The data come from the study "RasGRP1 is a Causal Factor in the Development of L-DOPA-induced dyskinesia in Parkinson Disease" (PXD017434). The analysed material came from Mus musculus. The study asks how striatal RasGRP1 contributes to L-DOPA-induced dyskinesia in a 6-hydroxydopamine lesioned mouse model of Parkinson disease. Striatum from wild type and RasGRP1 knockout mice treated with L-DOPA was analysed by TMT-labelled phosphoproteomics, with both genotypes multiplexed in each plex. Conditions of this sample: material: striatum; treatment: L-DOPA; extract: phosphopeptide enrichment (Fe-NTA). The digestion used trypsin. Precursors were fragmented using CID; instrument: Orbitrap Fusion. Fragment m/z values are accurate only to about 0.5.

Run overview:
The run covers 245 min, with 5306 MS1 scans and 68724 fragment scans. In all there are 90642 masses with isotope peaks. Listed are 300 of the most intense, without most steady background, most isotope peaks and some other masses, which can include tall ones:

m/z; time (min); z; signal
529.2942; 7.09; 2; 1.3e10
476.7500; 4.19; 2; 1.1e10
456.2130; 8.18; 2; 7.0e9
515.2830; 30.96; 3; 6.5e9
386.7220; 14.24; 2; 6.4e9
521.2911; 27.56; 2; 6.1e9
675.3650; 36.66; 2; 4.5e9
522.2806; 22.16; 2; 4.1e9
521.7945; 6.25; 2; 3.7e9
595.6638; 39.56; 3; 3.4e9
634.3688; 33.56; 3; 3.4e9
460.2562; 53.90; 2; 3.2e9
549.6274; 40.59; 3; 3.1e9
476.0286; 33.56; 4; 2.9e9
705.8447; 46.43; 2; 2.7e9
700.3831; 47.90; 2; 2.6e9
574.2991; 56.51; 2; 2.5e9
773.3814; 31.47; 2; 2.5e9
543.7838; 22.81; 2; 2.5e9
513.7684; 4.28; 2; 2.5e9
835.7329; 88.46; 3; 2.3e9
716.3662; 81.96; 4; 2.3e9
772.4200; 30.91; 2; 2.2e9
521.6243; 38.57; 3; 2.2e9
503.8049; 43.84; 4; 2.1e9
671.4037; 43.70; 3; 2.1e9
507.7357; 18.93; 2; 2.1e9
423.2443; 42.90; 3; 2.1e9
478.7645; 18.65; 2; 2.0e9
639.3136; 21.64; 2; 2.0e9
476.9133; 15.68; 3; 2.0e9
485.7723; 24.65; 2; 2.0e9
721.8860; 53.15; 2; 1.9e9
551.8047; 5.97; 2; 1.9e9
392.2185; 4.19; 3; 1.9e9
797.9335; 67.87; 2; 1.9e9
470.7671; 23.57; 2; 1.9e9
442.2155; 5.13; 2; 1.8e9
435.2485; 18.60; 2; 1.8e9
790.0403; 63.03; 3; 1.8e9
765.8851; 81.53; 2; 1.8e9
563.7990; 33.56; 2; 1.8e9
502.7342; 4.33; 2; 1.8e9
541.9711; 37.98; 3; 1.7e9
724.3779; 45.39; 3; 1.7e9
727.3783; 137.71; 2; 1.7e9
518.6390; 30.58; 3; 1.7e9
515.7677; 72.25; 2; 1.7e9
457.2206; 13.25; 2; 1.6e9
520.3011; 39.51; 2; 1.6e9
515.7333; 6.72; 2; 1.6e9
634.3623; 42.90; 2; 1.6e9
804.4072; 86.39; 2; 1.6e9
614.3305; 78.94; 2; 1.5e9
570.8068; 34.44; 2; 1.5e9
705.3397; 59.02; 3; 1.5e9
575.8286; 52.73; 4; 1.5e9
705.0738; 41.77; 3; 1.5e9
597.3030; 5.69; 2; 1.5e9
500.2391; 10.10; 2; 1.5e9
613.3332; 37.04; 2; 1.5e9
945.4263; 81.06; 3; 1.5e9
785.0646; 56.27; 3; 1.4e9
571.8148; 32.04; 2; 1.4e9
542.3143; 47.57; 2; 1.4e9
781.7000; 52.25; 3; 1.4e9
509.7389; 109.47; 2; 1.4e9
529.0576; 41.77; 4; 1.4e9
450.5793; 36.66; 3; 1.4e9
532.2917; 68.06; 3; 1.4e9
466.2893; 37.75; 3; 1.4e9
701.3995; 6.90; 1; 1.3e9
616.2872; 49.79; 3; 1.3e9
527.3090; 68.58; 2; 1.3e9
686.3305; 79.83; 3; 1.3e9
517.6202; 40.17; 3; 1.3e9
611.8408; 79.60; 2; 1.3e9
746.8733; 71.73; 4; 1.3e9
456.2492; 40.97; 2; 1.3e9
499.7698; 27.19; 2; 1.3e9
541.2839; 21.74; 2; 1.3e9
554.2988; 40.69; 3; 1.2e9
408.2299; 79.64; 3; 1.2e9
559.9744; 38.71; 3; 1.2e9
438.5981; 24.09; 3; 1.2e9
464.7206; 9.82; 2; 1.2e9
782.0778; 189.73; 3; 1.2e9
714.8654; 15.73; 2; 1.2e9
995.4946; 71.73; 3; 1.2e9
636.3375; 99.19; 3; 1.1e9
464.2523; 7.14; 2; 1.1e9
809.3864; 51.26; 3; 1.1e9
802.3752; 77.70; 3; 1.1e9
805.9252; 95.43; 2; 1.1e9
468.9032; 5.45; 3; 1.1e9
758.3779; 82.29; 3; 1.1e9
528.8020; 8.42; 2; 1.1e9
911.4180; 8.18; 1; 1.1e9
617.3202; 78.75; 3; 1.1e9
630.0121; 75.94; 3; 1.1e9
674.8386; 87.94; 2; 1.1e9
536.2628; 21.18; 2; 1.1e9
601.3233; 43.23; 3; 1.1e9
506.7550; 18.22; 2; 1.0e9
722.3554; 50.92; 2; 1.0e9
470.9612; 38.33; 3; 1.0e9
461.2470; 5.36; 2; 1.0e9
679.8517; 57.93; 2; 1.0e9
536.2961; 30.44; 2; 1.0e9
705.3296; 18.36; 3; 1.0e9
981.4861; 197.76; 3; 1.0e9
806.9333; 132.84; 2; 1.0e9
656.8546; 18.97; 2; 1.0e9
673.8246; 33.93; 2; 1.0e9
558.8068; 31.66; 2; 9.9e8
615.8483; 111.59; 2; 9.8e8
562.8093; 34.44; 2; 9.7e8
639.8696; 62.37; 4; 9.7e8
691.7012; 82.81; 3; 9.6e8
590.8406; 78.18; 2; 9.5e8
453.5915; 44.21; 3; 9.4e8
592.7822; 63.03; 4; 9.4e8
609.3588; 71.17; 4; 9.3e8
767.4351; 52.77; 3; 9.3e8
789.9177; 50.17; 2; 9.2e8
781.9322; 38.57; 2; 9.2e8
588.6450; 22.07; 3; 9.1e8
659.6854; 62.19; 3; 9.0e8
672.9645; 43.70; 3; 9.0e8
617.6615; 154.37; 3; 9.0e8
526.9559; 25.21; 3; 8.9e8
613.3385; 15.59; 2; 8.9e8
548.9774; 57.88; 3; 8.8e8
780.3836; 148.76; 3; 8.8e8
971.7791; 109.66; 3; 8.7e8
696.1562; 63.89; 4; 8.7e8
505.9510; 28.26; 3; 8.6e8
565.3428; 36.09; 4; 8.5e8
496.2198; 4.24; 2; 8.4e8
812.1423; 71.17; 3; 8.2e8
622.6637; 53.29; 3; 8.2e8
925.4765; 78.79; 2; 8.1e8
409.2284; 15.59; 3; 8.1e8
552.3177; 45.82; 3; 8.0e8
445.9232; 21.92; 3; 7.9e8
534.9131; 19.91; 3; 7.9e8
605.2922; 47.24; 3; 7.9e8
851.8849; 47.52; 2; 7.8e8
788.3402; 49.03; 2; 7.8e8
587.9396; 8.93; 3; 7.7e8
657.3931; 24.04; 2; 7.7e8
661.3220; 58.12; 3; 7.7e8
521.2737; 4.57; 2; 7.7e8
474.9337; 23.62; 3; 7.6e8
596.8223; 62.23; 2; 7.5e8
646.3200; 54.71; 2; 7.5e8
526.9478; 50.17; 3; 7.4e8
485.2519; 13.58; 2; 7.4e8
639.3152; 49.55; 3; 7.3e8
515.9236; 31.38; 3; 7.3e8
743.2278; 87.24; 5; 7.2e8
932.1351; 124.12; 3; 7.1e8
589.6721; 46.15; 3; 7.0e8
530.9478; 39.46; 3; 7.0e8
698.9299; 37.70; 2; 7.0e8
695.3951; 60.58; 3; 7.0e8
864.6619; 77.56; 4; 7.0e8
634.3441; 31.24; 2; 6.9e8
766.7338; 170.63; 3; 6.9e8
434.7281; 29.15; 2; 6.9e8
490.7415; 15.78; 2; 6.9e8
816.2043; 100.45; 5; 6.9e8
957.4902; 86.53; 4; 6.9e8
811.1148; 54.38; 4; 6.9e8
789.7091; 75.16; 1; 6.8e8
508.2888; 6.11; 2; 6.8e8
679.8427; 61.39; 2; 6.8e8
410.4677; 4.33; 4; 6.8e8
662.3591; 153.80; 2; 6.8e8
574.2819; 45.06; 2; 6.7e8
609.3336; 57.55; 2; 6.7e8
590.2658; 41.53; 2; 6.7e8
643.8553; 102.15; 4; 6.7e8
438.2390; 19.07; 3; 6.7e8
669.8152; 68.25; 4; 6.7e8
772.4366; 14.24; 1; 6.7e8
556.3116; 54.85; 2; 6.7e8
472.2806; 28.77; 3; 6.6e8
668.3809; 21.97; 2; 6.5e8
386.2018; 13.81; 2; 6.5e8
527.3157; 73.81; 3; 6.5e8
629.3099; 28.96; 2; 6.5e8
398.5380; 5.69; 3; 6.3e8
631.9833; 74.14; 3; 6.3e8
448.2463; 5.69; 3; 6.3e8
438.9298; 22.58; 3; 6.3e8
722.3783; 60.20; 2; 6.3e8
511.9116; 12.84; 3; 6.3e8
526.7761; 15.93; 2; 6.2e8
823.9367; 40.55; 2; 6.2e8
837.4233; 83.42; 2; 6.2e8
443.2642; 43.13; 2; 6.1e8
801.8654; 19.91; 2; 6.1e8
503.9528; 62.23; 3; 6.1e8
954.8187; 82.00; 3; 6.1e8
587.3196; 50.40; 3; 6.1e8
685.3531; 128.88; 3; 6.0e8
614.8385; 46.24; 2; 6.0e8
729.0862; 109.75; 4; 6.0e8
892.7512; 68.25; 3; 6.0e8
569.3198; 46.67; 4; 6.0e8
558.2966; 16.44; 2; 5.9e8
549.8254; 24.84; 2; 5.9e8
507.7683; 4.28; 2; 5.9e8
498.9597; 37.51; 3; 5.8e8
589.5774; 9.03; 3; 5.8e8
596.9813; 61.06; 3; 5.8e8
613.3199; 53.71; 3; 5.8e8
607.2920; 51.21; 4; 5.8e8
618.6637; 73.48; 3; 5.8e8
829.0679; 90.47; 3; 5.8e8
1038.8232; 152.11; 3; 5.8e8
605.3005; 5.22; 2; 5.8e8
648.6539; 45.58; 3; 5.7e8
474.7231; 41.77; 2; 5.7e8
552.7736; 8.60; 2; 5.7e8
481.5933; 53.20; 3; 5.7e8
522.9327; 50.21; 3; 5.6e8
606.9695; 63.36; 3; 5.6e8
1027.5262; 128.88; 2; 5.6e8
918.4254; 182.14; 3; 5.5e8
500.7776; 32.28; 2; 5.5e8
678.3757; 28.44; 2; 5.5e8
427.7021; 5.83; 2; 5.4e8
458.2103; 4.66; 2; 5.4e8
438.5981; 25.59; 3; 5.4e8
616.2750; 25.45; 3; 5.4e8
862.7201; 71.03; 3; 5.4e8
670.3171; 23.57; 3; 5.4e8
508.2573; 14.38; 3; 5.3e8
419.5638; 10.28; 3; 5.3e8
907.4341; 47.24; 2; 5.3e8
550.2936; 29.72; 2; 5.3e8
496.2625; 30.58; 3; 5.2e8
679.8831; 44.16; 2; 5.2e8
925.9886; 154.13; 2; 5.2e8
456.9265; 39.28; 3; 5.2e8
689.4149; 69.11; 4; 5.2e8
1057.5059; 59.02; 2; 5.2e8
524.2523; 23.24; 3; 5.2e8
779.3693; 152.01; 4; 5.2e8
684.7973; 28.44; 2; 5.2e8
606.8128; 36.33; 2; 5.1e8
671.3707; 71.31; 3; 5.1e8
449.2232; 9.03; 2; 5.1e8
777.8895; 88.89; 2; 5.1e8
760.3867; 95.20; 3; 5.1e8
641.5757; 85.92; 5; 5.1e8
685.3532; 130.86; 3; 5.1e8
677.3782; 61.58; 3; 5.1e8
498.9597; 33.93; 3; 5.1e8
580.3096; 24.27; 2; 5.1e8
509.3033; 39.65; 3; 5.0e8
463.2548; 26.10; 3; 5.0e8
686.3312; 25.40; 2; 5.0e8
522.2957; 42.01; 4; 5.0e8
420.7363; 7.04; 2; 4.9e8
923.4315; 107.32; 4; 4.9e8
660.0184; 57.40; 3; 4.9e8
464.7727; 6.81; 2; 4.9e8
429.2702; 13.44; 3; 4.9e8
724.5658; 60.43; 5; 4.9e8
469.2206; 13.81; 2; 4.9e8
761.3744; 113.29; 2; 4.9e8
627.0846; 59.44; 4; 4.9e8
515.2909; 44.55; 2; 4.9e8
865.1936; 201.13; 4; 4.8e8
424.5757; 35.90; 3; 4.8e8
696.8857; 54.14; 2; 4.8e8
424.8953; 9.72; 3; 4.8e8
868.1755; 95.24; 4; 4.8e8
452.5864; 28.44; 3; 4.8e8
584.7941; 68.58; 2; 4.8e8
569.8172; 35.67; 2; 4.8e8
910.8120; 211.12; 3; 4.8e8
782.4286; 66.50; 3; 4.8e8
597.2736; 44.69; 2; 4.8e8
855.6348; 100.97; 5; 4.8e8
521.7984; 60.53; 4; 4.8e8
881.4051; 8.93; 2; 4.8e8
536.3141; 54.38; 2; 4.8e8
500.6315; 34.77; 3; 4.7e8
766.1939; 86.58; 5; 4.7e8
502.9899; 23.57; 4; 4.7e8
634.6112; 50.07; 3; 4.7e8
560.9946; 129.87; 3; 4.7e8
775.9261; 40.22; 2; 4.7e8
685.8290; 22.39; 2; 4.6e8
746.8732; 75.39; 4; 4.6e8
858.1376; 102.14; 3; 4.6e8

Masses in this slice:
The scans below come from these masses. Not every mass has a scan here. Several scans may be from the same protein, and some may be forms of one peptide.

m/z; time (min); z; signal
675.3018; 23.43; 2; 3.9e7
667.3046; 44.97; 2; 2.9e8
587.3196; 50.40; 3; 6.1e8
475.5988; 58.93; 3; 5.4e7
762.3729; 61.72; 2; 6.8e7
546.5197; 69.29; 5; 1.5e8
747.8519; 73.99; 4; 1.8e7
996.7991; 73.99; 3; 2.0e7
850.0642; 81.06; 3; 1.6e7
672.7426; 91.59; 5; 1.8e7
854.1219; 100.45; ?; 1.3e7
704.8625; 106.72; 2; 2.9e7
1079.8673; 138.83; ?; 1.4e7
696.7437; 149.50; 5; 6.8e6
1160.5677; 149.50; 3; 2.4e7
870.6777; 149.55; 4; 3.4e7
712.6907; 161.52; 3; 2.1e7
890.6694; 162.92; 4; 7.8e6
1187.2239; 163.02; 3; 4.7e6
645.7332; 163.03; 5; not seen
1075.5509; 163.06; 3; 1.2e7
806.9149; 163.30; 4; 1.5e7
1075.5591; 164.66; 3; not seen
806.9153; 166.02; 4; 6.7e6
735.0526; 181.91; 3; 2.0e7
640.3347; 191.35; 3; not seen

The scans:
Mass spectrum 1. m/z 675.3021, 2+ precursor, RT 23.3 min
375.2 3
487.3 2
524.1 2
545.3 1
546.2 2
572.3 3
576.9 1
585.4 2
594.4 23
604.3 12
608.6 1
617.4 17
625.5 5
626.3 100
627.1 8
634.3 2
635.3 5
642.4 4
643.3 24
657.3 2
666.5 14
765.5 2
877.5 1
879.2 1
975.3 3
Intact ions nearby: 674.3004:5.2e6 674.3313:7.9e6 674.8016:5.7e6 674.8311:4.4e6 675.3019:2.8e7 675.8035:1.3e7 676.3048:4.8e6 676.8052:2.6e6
Annotation: 375.2 y3; 765.5 y6; 975.3 b6; 487.3 b3-H3PO4; 634.3 b4-H3PO4; 877.5 b6-H3PO4; 626.3 prec-H3PO4++; 666.5 prec-H2O++
Likeliest peptide: (tmt)-STS(ph)M(ox)QDTVR - uncertain; (tmt)-S(ph)TSM(ox)QDTVR - outside chance; (tmt)-ST(ph)SM(ox)QDTVR - outside chance
The peaks do not settle the modification site.

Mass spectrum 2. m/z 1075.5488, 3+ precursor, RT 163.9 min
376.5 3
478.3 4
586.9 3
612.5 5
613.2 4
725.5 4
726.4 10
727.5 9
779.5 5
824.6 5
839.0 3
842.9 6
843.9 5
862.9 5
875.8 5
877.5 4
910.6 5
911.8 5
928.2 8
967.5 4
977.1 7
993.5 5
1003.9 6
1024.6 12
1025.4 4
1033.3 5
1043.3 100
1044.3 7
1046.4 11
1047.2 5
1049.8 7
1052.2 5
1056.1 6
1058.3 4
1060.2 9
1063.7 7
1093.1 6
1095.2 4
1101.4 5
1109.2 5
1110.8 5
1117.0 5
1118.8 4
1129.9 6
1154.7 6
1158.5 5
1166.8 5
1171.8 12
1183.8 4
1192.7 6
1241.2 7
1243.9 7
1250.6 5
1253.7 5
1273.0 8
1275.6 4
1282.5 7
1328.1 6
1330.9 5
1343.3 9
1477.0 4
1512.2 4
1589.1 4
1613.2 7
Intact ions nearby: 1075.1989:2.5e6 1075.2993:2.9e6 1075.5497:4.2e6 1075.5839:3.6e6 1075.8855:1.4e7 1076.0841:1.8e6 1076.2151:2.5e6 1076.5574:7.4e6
Annotation: 376.5 y1; 726.4 y5; 910.6 y7; 1024.6 y9; 1171.8 y10; 1273.0 y11; 1613.2 y15; 1343.3 y25++; 977.1 b17++; 1101.4 b19++; 612.5 y4-NH3; 928.2 b17-H3PO4++; 1052.2 b19-H3PO4++; 1043.3 prec-H3PO4+++; 1025.4 y9 M+1
Likeliest peptide: (tmt)-GPRPGSLDYSS(ph)GEGLGLTFGGPSPGPVK(tmt) - uncertain; (tmt)-GPRPGSLDYS(ph)SGEGLGLTFGGPSPGPVK(tmt) - outside chance; (tmt)-GPRPGS(ph)LDYSSGEGLGLTFGGPSPGPVK(tmt) - outside chance
The peaks do not settle the modification site.

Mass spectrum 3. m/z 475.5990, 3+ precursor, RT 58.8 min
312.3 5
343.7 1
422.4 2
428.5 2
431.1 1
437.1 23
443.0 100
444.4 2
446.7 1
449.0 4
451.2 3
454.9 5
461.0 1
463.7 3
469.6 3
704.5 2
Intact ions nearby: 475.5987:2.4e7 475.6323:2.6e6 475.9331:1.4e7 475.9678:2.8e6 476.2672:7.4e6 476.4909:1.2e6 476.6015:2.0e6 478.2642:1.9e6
Annotation: 312.3 b4-H3PO4++; 443.0 prec-H3PO4+++
Likeliest peptide: (tmt)-RAPS(ph)TTLTLR - uncertain; (tmt)-RAPSTTLT(ph)LR - outside chance
The peaks do not settle the modification site.

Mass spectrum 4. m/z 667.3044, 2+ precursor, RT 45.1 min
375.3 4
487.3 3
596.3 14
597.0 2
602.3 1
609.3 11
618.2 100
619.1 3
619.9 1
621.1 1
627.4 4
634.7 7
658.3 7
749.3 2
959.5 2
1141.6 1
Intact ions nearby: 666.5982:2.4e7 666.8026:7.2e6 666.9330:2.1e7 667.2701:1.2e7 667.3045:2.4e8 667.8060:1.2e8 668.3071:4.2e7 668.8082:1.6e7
Annotation: 375.3 y3; 749.3 y6; 959.5 b6; 487.3 b3-H3PO4; 1141.6 b8-H2O; 658.3 prec-H2O++
Likeliest peptide: (tmt)-STS(ph)MQDTVR - uncertain; (tmt)-S(ph)TSMQDTVR - outside chance; (tmt)-ST(ph)SMQDTVR - outside chance
The peaks do not settle the modification site.

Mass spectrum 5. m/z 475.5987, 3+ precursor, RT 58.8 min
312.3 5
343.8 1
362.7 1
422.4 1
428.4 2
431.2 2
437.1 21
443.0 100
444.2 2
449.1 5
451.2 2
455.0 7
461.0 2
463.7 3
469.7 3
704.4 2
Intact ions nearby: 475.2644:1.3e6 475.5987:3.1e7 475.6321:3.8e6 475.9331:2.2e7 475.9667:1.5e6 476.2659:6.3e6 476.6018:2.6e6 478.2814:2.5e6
Annotation: 312.3 b4-H3PO4++; 443.0 prec-H3PO4+++
Likeliest peptide: (tmt)-RAPS(ph)TTLTLR - uncertain

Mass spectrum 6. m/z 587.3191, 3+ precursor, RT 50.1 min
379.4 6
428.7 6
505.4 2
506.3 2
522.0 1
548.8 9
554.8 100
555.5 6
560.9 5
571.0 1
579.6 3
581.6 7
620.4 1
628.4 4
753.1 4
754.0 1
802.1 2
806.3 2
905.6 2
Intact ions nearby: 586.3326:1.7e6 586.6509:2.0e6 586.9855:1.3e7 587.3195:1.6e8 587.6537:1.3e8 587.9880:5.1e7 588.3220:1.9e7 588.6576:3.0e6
Annotation: 505.4 y2; 620.4 y3; 905.6 y6; 628.4 b7++; 379.4 b3-H3PO4++; 579.6 b7-H3PO4++; 554.8 prec-H3PO4+++; 581.6 prec-H2O+++
Likeliest peptide: (tmt)-TK(tmt)S(ph)VGEDEK(tmt) - favoured; (tmt)-T(ph)K(tmt)SVGEDEK(tmt) - outside chance
The peaks do not settle the modification site.

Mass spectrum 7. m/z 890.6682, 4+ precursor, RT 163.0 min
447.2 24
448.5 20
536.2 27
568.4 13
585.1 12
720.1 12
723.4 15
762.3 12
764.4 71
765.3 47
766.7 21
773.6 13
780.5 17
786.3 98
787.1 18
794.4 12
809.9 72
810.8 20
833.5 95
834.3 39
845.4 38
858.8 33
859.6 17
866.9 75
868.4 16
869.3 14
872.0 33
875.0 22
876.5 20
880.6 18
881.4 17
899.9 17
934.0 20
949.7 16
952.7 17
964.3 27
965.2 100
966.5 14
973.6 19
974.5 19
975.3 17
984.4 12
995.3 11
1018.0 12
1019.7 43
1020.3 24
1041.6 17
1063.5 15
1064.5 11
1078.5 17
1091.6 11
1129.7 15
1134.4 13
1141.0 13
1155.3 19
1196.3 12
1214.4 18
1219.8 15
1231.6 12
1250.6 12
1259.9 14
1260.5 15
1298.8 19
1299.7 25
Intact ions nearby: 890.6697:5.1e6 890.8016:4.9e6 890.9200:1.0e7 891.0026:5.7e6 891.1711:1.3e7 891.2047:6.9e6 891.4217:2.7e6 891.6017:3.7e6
Annotation: 536.2 y4; 764.4 y6; 1063.5 y9; 1134.4 y10; 585.1 b9++; 1078.5 b18++; 1298.8 b23++; 964.3 y8 or b17-H3PO4++; 1064.5 y9 M+1
Likeliest peptide: (tmt)-LGAEEERPGT(ph)PELAPAPMQAAAVAEPMPS(ph)PR - probable

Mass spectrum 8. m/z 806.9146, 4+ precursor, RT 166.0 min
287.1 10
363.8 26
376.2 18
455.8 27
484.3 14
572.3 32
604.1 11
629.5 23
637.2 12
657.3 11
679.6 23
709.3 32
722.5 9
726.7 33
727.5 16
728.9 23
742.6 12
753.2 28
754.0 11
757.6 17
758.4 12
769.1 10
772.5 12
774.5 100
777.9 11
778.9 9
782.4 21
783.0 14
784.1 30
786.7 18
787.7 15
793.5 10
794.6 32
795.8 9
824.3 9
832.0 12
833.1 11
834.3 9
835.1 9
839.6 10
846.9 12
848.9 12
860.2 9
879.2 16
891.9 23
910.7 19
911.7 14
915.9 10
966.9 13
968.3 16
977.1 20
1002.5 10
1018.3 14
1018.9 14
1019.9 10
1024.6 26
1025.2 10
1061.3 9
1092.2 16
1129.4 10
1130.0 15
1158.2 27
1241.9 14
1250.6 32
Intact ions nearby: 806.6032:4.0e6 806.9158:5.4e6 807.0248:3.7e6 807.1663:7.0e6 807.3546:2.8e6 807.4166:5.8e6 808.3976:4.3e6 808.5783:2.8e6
Annotation: 376.2 y1; 572.3 y3; 629.5 y4; 726.7 y5; 910.7 y7; 1024.6 y9; 742.6 b12++; 977.1 b17++; 1158.2 b21++; 1092.2 b19-H2O++; 287.1 b1 or y3++; 727.5 y5 M+1; 911.7 y7 M+1
Likeliest peptide: (tmt)-GPRPGSLDY(ph)SSGEGLGLTFGGPSPGPVK(tmt) - outside chance; (tmt)-GPRPGSLDYSS(ph)GEGLGLTFGGPSPGPVK(tmt) - outside chance; (tmt)-GPRPGSLDYS(ph)SGEGLGLTFGGPSPGPVK(tmt) - outside chance; (tmt)-GPRPGS(ph)LDYSSGEGLGLTFGGPSPGPVK(tmt) - outside chance
The peaks do not settle the modification site.

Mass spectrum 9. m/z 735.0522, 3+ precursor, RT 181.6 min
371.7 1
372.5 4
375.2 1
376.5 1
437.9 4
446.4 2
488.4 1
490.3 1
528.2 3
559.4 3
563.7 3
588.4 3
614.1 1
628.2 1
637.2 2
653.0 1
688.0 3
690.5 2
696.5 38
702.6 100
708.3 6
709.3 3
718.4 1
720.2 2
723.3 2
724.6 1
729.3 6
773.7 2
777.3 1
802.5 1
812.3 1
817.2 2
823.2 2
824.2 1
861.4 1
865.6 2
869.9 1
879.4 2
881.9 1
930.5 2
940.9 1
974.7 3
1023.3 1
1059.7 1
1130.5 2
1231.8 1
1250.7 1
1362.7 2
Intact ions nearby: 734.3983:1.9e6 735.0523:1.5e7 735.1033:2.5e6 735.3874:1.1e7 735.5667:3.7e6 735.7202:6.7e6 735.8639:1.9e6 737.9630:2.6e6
Annotation: 559.4 y5; 372.5 b3-H3PO4++; 437.9 b4-H3PO4++; 588.4 b7-H3PO4++; 702.6 prec-H3PO4+++; 729.3 prec-H2O+++
Likeliest peptide: (tmt)-SK(tmt)S(ph)MTAELEELASIR - uncertain; (tmt)-S(ph)K(tmt)SMTAELEELASIR - uncertain
The peaks do not settle the modification site.

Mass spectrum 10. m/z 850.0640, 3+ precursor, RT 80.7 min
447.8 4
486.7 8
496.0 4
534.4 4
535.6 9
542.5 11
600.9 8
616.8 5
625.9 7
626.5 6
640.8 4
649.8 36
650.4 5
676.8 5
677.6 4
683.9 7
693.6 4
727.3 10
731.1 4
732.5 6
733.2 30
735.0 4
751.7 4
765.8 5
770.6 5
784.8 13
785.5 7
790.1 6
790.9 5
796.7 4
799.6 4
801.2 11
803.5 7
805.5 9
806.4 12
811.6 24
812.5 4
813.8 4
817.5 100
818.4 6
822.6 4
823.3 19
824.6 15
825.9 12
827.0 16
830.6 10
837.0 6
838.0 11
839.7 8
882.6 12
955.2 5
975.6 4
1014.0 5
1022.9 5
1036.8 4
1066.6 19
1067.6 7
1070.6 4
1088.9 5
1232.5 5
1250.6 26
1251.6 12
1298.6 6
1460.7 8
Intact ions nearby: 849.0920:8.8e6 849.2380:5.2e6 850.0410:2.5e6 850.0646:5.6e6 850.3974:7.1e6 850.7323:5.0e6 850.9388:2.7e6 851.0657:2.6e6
Annotation: 1066.6 y12; 1250.6 y14; 625.9 y14++; 1460.7 y16; 731.1 y16++; 1298.6 b9; 805.5 y17-H2O++; 542.5 b3-H3PO4; 806.4 b5-H2O; 496.0 b7-H3PO4++; 600.9 b9-H3PO4++; 733.2 b11-H2O++; 784.8 b13-H3PO4++; 649.8 b9++ or b10-H3PO4++; 882.6 y10 or b14++; 817.5 prec-H3PO4+++; 1251.6 y14 M+1
Likeliest peptide: (tmt)-SRS(ph)PSPS(ph)PLPSPSPGSGPSAGPR - outside chance; (tmt)-SRS(ph)PS(ph)PSPLPSPSPGSGPSAGPR - outside chance; (tmt)-SRSPS(ph)PS(ph)PLPSPSPGSGPSAGPR - outside chance; (tmt)-S(ph)RSPSPS(ph)PLPSPSPGSGPSAGPR - outside chance
The peaks do not settle the modification site.

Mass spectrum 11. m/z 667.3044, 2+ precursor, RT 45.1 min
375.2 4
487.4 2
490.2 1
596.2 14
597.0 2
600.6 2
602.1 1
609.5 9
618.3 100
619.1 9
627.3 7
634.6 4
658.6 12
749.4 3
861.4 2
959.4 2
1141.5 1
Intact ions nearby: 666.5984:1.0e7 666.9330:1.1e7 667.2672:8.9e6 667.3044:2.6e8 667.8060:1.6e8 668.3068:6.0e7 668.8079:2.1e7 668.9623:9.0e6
Annotation: 749.4 y6; 959.4 b6; 487.4 b3-H3PO4; 861.4 b6-H3PO4; 1141.5 b8-H2O; 658.6 prec-H2O++
Likeliest peptide: (tmt)-STS(ph)MQDTVR - uncertain; (tmt)-S(ph)TSMQDTVR - outside chance; (tmt)-ST(ph)SMQDTVR - outside chance
The peaks do not settle the modification site.

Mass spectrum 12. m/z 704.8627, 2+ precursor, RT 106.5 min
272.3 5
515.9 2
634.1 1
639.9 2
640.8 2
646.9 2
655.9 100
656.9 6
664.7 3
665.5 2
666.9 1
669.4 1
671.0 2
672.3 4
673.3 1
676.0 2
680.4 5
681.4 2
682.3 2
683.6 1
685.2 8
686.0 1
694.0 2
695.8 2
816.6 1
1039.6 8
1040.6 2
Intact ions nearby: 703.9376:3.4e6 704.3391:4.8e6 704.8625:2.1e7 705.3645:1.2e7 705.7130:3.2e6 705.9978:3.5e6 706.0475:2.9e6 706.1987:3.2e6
Annotation: 272.3 y2; 1039.6 b9-H3PO4; 655.9 prec-H3PO4++; 695.8 prec-H2O++; 1040.6 b9-H3PO4 M+1
Likeliest peptide: (tmt)-GPLASPAFS(ph)PR - outside chance; (tmt)-GPLAS(ph)PAFSPR - outside chance
The peaks do not settle the modification site.

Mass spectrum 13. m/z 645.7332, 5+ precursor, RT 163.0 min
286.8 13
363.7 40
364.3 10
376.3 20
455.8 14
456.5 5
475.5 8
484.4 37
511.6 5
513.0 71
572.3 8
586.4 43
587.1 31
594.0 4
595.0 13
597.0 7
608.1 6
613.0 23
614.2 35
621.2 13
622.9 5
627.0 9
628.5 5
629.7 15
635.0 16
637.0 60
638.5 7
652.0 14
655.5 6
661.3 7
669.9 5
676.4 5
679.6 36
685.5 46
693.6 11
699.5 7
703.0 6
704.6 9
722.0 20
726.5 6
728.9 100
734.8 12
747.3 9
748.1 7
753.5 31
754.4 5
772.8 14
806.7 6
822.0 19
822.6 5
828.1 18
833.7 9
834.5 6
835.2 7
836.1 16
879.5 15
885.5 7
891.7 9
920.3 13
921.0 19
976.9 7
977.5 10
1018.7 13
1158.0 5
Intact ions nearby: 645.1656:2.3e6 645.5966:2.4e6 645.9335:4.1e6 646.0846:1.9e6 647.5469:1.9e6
Annotation: 376.3 y1; 475.5 y2; 572.3 y3; 286.8 y3++; 726.5 y5; 363.7 y5++; 455.8 y7++; 484.4 y8++; 513.0 y9++; 586.4 y10++; 637.0 y11++; 693.6 y12++; 722.0 y13++; 627.0 b9++; 835.2 b14++; 920.3 b16++; 976.9 b17++; 676.4 b5-H2O; 1018.7 b18-H2O++
Likeliest peptide: (tmt)-GPRPGSLDY(ph)SSGEGLGLTFGGPSPGPVK(tmt) - uncertain; (tmt)-GPRPGSLDYS(ph)SGEGLGLTFGGPSPGPVK(tmt) - outside chance; (tmt)-GPRPGS(ph)LDYSSGEGLGLTFGGPSPGPVK(tmt) - outside chance; (tmt)-GPRPGSLDYSS(ph)GEGLGLTFGGPSPGPVK(tmt) - outside chance
The peaks do not settle the modification site.

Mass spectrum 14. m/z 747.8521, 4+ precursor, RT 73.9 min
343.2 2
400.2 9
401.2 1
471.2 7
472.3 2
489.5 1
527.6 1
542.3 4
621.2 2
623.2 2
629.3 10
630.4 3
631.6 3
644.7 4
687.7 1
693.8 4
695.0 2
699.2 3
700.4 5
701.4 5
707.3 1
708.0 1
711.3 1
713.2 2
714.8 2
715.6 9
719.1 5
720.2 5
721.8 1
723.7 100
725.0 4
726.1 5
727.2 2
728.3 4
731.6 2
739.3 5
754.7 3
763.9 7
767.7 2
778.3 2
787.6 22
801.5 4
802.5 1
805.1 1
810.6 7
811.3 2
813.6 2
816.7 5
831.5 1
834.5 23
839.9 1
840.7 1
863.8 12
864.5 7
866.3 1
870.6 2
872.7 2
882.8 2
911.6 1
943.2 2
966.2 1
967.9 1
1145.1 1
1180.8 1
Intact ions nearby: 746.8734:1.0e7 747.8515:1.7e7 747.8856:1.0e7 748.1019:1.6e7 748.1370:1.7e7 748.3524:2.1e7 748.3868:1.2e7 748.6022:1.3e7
Annotation: 400.2 y4; 471.2 y5; 542.3 y6; 700.4 y8; 863.8 b23+++; 629.3 y7 or b4-H3PO4; 787.6 b20+++ or y24-NH3+++; 723.7 prec-H3PO4++++; 401.2 y4 M+1; 472.3 y5 M+1
Likeliest peptide: (tmt)-QS(ph)SDSELMAQQHHAASTGLASAAGPAR - outside chance; (tmt)-QSS(ph)DSELMAQQHHAASTGLASAAGPAR - outside chance; (tmt)-QSSDS(ph)ELMAQQHHAASTGLASAAGPAR - outside chance
The peaks do not settle the modification site.

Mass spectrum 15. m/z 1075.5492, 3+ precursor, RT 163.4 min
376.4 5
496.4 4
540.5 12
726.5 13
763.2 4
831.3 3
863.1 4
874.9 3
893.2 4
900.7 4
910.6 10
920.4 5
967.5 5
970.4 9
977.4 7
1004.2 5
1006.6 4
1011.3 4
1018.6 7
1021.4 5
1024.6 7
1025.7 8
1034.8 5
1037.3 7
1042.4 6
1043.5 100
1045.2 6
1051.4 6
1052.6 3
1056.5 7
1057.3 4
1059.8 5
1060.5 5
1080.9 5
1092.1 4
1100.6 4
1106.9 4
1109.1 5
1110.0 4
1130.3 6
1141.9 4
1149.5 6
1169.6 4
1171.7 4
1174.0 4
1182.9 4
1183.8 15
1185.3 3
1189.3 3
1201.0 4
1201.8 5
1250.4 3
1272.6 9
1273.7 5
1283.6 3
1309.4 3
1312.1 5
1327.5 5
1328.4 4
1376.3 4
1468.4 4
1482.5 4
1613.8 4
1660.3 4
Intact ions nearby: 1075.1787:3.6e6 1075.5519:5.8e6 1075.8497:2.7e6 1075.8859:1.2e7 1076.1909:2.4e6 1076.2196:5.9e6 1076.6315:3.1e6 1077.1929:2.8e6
Annotation: 376.4 y1; 726.5 y5; 910.6 y7; 967.5 y8; 1024.6 y9; 1171.7 y10; 1272.6 y11; 1182.9 y22++; 540.5 b3; 920.4 b16++; 1006.6 y9-H2O; 496.4 b8-H3PO4++; 1109.1 b21-H3PO4++; 1201.0 b23-H3PO4++; 1273.7 y11 M+1
Likeliest peptide: (tmt)-GPRPGS(ph)LDYSSGEGLGLTFGGPSPGPVK(tmt) - uncertain; (tmt)-GPRPGSLDYSS(ph)GEGLGLTFGGPSPGPVK(tmt) - outside chance; (tmt)-GPRPGSLDYS(ph)SGEGLGLTFGGPSPGPVK(tmt) - outside chance
The peaks do not settle the modification site.

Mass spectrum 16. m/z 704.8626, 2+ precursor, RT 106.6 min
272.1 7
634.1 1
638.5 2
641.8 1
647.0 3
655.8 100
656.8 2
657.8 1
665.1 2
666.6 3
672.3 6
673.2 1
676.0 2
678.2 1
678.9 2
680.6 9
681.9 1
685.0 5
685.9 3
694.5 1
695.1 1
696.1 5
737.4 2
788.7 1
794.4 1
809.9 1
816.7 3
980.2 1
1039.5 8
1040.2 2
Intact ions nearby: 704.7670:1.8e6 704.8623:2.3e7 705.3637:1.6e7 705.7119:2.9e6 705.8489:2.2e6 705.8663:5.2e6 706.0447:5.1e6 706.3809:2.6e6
Annotation: 272.1 y2; 1039.5 b9-H3PO4; 655.8 prec-H3PO4++
Likeliest peptide: (tmt)-GPLASPAFS(ph)PR - probable

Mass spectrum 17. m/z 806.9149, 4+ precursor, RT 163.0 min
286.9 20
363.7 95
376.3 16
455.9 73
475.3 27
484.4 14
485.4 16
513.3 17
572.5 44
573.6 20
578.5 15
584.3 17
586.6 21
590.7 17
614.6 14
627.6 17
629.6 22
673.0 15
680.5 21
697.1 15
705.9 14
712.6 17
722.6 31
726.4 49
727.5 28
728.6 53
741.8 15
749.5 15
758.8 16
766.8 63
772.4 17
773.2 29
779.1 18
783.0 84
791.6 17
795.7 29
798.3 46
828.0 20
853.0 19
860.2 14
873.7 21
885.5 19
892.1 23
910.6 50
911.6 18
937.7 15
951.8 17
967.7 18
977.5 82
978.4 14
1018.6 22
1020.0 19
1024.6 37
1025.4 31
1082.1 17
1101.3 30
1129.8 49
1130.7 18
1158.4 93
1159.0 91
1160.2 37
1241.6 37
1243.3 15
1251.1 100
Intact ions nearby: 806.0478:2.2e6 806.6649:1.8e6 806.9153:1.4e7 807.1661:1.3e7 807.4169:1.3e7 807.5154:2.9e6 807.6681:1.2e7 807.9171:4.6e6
Annotation: 376.3 y1; 475.3 y2; 572.5 y3; 286.9 y3++; 629.6 y4; 726.4 y5; 363.7 y5++; 910.6 y7; 455.9 y7++; 967.7 y8; 484.4 y8++; 1024.6 y9; 795.7 b14++; 1101.3 b19++; 1129.8 b20++; 1158.4 b21++; 573.6 y3 M+1; 727.5 y5 M+1
Likeliest peptide: (tmt)-GPRPGSLDYSSGEGLGLT(ph)FGGPSPGPVK(tmt) - uncertain; (tmt)-GPRPGSLDY(ph)SSGEGLGLTFGGPSPGPVK(tmt) - outside chance; (tmt)-GPRPGSLDYSS(ph)GEGLGLTFGGPSPGPVK(tmt) - outside chance; (tmt)-GPRPGS(ph)LDYSSGEGLGLTFGGPSPGPVK(tmt) - outside chance
The peaks do not settle the modification site.

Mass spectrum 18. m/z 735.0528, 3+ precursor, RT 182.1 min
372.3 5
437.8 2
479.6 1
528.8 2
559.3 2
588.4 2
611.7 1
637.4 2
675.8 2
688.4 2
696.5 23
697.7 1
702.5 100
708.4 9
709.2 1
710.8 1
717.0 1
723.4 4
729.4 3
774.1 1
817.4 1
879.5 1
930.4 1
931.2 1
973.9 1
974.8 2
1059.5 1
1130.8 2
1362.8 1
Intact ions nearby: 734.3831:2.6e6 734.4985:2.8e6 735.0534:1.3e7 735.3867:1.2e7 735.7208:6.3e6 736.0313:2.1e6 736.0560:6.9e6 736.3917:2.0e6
Annotation: 817.4 y7; 1059.5 y9; 637.4 b7++; 372.3 b3-H3PO4++; 702.5 prec-H3PO4+++; 729.4 prec-H2O+++
Likeliest peptide: (tmt)-S(ph)K(tmt)SMTAELEELASIR - uncertain; (tmt)-SK(tmt)S(ph)MTAELEELASIR - uncertain
The peaks do not settle the modification site.

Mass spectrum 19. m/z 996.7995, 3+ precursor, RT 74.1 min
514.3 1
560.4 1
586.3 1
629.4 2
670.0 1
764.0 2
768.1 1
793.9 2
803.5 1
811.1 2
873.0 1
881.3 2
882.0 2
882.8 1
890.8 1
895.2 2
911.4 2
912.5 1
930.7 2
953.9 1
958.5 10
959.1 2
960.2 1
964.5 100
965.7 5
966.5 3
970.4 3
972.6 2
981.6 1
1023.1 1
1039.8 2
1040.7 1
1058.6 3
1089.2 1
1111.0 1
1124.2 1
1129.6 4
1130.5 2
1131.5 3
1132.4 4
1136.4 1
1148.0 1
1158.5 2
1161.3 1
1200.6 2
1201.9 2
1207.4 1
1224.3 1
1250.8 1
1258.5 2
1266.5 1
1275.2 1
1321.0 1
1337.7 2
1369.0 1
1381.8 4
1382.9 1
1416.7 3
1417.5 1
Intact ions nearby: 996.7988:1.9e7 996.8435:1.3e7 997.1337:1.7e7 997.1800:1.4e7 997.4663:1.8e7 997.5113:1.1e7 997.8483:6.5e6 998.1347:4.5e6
Annotation: 1058.6 y12; 1129.6 y13; 1200.6 y14; 895.2 b13++; 930.7 b14++; 958.5 b7-H3PO4; 1416.7 b11-H3PO4; 1039.8 b18-H3PO4++; 964.5 prec-H3PO4+++; 1130.5 y13 M+1; 1417.5 b11-H3PO4 M+1
Likeliest peptide: (tmt)-QSS(ph)DSELMAQQHHAASTGLASAAGPAR - uncertain; (tmt)-QS(ph)SDSELMAQQHHAASTGLASAAGPAR - uncertain; (tmt)-QSSDS(ph)ELMAQQHHAASTGLASAAGPAR - outside chance
The peaks do not settle the modification site.

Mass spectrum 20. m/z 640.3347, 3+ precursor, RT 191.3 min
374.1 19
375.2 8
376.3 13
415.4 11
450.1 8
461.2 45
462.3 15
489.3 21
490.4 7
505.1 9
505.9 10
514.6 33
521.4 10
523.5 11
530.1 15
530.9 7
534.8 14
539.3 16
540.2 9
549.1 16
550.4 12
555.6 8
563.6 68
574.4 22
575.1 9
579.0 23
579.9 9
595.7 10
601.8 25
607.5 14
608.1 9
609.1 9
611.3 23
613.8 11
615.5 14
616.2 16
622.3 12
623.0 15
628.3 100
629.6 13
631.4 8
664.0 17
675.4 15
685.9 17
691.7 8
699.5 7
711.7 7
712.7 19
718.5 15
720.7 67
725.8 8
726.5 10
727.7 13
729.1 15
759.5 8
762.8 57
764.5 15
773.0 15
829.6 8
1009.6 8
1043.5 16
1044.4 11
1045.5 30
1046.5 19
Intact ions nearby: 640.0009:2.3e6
Annotation: 374.1 y3; 461.2 y4; 574.4 y5; 675.4 y6; 631.4 y12++; 490.4 b2; 1043.5 b7; 773.0 b12++; 664.0 b10-H2O++; 720.7 b11-H2O++; 579.0 b8++ or y11-H2O++; 607.5 prec-H3PO4+++; 1044.4 b7 M+1
Likeliest peptide: (tmt)-LFS(ph)SLGELSTISAQR at M+1 - uncertain; (tmt)-LFSS(ph)LGELSTISAQR at M+1 - outside chance
The peaks do not settle the modification site.

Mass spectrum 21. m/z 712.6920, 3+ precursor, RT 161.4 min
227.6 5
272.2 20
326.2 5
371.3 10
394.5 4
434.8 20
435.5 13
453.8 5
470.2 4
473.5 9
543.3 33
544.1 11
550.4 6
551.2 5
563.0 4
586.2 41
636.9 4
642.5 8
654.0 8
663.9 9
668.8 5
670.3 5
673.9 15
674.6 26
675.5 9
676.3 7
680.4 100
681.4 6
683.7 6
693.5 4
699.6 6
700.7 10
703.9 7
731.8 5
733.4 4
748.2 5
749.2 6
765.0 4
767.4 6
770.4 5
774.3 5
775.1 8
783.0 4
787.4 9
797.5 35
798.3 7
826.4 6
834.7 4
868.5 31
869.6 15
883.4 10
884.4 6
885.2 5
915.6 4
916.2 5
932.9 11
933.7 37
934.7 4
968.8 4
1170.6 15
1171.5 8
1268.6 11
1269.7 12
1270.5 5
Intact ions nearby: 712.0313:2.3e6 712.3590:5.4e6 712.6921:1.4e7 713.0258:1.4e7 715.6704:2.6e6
Annotation: 272.2 y2; 371.3 y3; 543.3 y5; 642.5 y6; 868.5 y8; 434.8 y8++; 470.2 y9++; 731.8 y13++; 787.4 b5; 915.6 b6; 1268.6 b9; 797.5 b12++; 883.4 b14++; 932.9 b15++; 550.4 b8-H3PO4++; 1170.6 b9-H3PO4; 586.2 b9-H3PO4++; 680.4 prec-H3PO4+++; 544.1 y5 M+1; 869.6 y8 M+1; 1171.5 b9-H3PO4 M+1
Likeliest peptide: (tmt)-SMIILQDS(ph)APEVGDVPR - secure

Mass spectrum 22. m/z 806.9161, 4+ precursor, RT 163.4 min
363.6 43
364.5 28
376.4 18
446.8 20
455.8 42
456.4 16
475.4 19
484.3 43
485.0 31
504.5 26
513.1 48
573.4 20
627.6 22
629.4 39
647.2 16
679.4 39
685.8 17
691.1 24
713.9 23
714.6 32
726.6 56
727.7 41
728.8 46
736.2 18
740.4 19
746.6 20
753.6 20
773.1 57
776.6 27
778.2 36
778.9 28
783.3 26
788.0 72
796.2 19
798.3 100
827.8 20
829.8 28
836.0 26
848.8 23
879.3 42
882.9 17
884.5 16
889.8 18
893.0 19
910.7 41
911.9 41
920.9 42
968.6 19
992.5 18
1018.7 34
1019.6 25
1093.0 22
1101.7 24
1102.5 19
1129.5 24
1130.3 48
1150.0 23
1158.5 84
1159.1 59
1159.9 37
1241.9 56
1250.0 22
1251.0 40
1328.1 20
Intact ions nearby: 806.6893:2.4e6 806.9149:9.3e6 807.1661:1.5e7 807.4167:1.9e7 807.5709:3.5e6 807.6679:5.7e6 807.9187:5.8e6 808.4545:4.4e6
Annotation: 376.4 y1; 475.4 y2; 629.4 y4; 726.6 y5; 910.7 y7; 513.1 y9++; 778.9 y14++; 713.9 b11++; 1129.5 b20++; 1158.5 b21++; 753.6 a6
Likeliest peptide: (tmt)-GPRPGSLDY(ph)SSGEGLGLTFGGPSPGPVK(tmt) - outside chance; (tmt)-GPRPGSLDYSSGEGLGLT(ph)FGGPSPGPVK(tmt) - outside chance; (tmt)-GPRPGSLDYSS(ph)GEGLGLTFGGPSPGPVK(tmt) - outside chance; (tmt)-GPRPGSLDYS(ph)SGEGLGLTFGGPSPGPVK(tmt) - outside chance
The peaks do not settle the modification site.

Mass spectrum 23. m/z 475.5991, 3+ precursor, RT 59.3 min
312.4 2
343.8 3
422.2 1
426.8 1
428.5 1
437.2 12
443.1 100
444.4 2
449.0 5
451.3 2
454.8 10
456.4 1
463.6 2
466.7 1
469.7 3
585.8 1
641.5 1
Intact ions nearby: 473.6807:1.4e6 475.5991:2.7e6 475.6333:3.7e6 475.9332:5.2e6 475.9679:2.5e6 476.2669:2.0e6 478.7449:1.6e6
Annotation: 343.8 y6-H3PO4++; 443.1 prec-H3PO4+++
Likeliest peptide: (tmt)-RAPSTTLT(ph)LR - uncertain; (tmt)-RAPSTT(ph)LTLR - outside chance; (tmt)-RAPST(ph)TLTLR - outside chance; (tmt)-RAPS(ph)TTLTLR - outside chance
The peaks do not settle the modification site.

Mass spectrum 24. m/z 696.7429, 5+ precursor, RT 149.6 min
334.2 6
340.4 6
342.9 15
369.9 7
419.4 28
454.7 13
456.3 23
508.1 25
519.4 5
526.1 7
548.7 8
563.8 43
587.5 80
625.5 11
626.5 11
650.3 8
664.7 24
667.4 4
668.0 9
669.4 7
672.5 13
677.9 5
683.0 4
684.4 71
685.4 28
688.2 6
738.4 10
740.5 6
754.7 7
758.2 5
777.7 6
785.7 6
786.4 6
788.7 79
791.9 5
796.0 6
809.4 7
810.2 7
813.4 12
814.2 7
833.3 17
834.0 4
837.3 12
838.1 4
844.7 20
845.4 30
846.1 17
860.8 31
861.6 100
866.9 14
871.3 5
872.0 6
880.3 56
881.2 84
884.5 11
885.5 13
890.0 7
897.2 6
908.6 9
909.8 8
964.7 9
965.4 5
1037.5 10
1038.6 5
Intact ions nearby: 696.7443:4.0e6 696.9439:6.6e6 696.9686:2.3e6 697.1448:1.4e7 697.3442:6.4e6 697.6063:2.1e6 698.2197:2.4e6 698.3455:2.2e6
Annotation: 456.3 y4; 587.5 y5; 684.4 y6; 342.9 y6++; 813.4 y7; 884.5 y8; 860.8 y17++; 508.1 b7++; 788.7 b12++; 964.7 b16++; 667.4 y6-NH3; 1037.5 y10-NH3; 626.5 b10-H3PO4++; 796.0 b13-H3PO4++; 880.3 b14++ or b15-H3PO4++; 685.4 y6 M+1; 814.2 y7 M+1; 1038.6 y10-NH3 M+1
Likeliest peptide: (tmt)-LGAEEERPGT(ph)PELAPAPMQAAAVAEPMPSPR - probable

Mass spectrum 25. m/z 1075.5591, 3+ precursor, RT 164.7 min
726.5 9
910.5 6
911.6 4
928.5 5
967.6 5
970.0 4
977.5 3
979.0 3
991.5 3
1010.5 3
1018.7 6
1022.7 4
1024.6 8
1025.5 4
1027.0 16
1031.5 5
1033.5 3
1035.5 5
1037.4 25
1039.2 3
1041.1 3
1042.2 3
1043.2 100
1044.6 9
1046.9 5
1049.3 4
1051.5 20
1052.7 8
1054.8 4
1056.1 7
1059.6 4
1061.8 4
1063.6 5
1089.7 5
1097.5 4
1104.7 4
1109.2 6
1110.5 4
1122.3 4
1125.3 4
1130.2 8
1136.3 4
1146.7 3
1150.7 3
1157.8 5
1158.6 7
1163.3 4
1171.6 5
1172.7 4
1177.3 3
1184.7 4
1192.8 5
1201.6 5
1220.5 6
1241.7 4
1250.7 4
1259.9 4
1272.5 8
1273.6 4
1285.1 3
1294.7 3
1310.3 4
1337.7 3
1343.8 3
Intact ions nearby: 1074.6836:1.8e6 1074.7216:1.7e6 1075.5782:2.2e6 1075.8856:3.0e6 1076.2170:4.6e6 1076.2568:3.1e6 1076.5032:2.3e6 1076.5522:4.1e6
Annotation: 726.5 y5; 910.5 y7; 967.6 y8; 1024.6 y9; 1171.6 y10; 1027.0 y19++; 991.5 b8-H2O; 1043.2 prec-H3PO4+++; 1025.5 y9 M+1
Likeliest peptide: (tmt)-GPRPGSLDYSSGEGLGLT(ph)FGGPSPGPVK(tmt) - outside chance; (tmt)-GPRPGSLDYSS(ph)GEGLGLTFGGPSPGPVK(tmt) - outside chance; (tmt)-GPRPGSLDYS(ph)SGEGLGLTFGGPSPGPVK(tmt) - outside chance; (tmt)-GPRPGS(ph)LDYSSGEGLGLTFGGPSPGPVK(tmt) - outside chance
The peaks do not settle the modification site.

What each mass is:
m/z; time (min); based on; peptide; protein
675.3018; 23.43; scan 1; (tmt)-STS(ph)M(ox)QDTVR (site uncertain); Shank3
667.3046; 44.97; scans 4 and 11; (tmt)-STS(ph)MQDTVR (site uncertain); Shank3
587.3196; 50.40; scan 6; (tmt)-TK(tmt)S(ph)VGEDEK(tmt) (site uncertain); Shank3
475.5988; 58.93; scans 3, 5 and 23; (tmt)-RAPS(ph)TTLTLR (uncertain); Shank3, if the peptide is right
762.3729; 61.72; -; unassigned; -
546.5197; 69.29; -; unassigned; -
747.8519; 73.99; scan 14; (tmt)-QS(ph)SDSELMAQQHHAASTGLASAAGPAR (site uncertain); Shank3
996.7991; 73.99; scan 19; (tmt)-QSS(ph)DSELMAQQHHAASTGLASAAGPAR (site uncertain); Shank3
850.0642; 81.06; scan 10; (tmt)-SRS(ph)PSPS(ph)PLPSPSPGSGPSAGPR (site uncertain); Shank3
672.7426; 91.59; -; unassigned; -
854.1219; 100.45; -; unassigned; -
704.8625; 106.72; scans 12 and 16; (tmt)-GPLASPAFS(ph)PR; Shank3
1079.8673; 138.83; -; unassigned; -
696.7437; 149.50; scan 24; (tmt)-LGAEEERPGT(ph)PELAPAPMQAAAVAEPMPSPR; Shank3
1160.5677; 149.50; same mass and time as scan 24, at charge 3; (tmt)-LGAEEERPGT(ph)PELAPAPMQAAAVAEPMPSPR; Shank3
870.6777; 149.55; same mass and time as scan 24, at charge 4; (tmt)-LGAEEERPGT(ph)PELAPAPMQAAAVAEPMPSPR; Shank3
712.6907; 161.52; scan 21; (tmt)-SMIILQDS(ph)APEVGDVPR; Shank3
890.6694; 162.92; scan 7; (tmt)-LGAEEERPGT(ph)PELAPAPMQAAAVAEPMPS(ph)PR; Shank3
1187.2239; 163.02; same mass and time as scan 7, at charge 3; (tmt)-LGAEEERPGT(ph)PELAPAPMQAAAVAEPMPS(ph)PR; Shank3
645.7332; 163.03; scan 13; (tmt)-GPRPGSLDY(ph)SSGEGLGLTFGGPSPGPVK(tmt) (site uncertain); Shank3
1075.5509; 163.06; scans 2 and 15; (tmt)-GPRPGSLDYSS(ph)GEGLGLTFGGPSPGPVK(tmt) (site uncertain); Shank3
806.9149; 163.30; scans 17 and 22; (tmt)-GPRPGSLDYSSGEGLGLT(ph)FGGPSPGPVK(tmt) (site uncertain); Shank3
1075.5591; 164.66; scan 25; (tmt)-GPRPGSLDYSSGEGLGLT(ph)FGGPSPGPVK(tmt) (only a guess); Shank3, if the peptide is right
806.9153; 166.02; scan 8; (tmt)-GPRPGSLDY(ph)SSGEGLGLTFGGPSPGPVK(tmt) (site uncertain); Shank3
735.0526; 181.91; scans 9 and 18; (tmt)-SK(tmt)S(ph)MTAELEELASIR (site uncertain); Shank3
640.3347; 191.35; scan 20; (tmt)-LFS(ph)SLGELSTISAQR at M+1 (site uncertain); Shank3

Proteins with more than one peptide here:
- Scans 1, 2, 4, 6, 7, 8, 9, 10, 11, 13, 14, 15, 16, 17, 18, 19, 20, 21, 22, 23 and 24: 11 peptides of SH3 and multiple ankyrin repeat domains protein 3 (Shank3, Q4ACU6). These scans cover residues 682-706, 779-787, 799-807, 890-906, 990-1017, 1155-1165, 1225-1255, 1436-1462, 1536-1550 and 1634-1656 of its 1730 residues. Scans 3, 5, 12 and 25 may belong here too.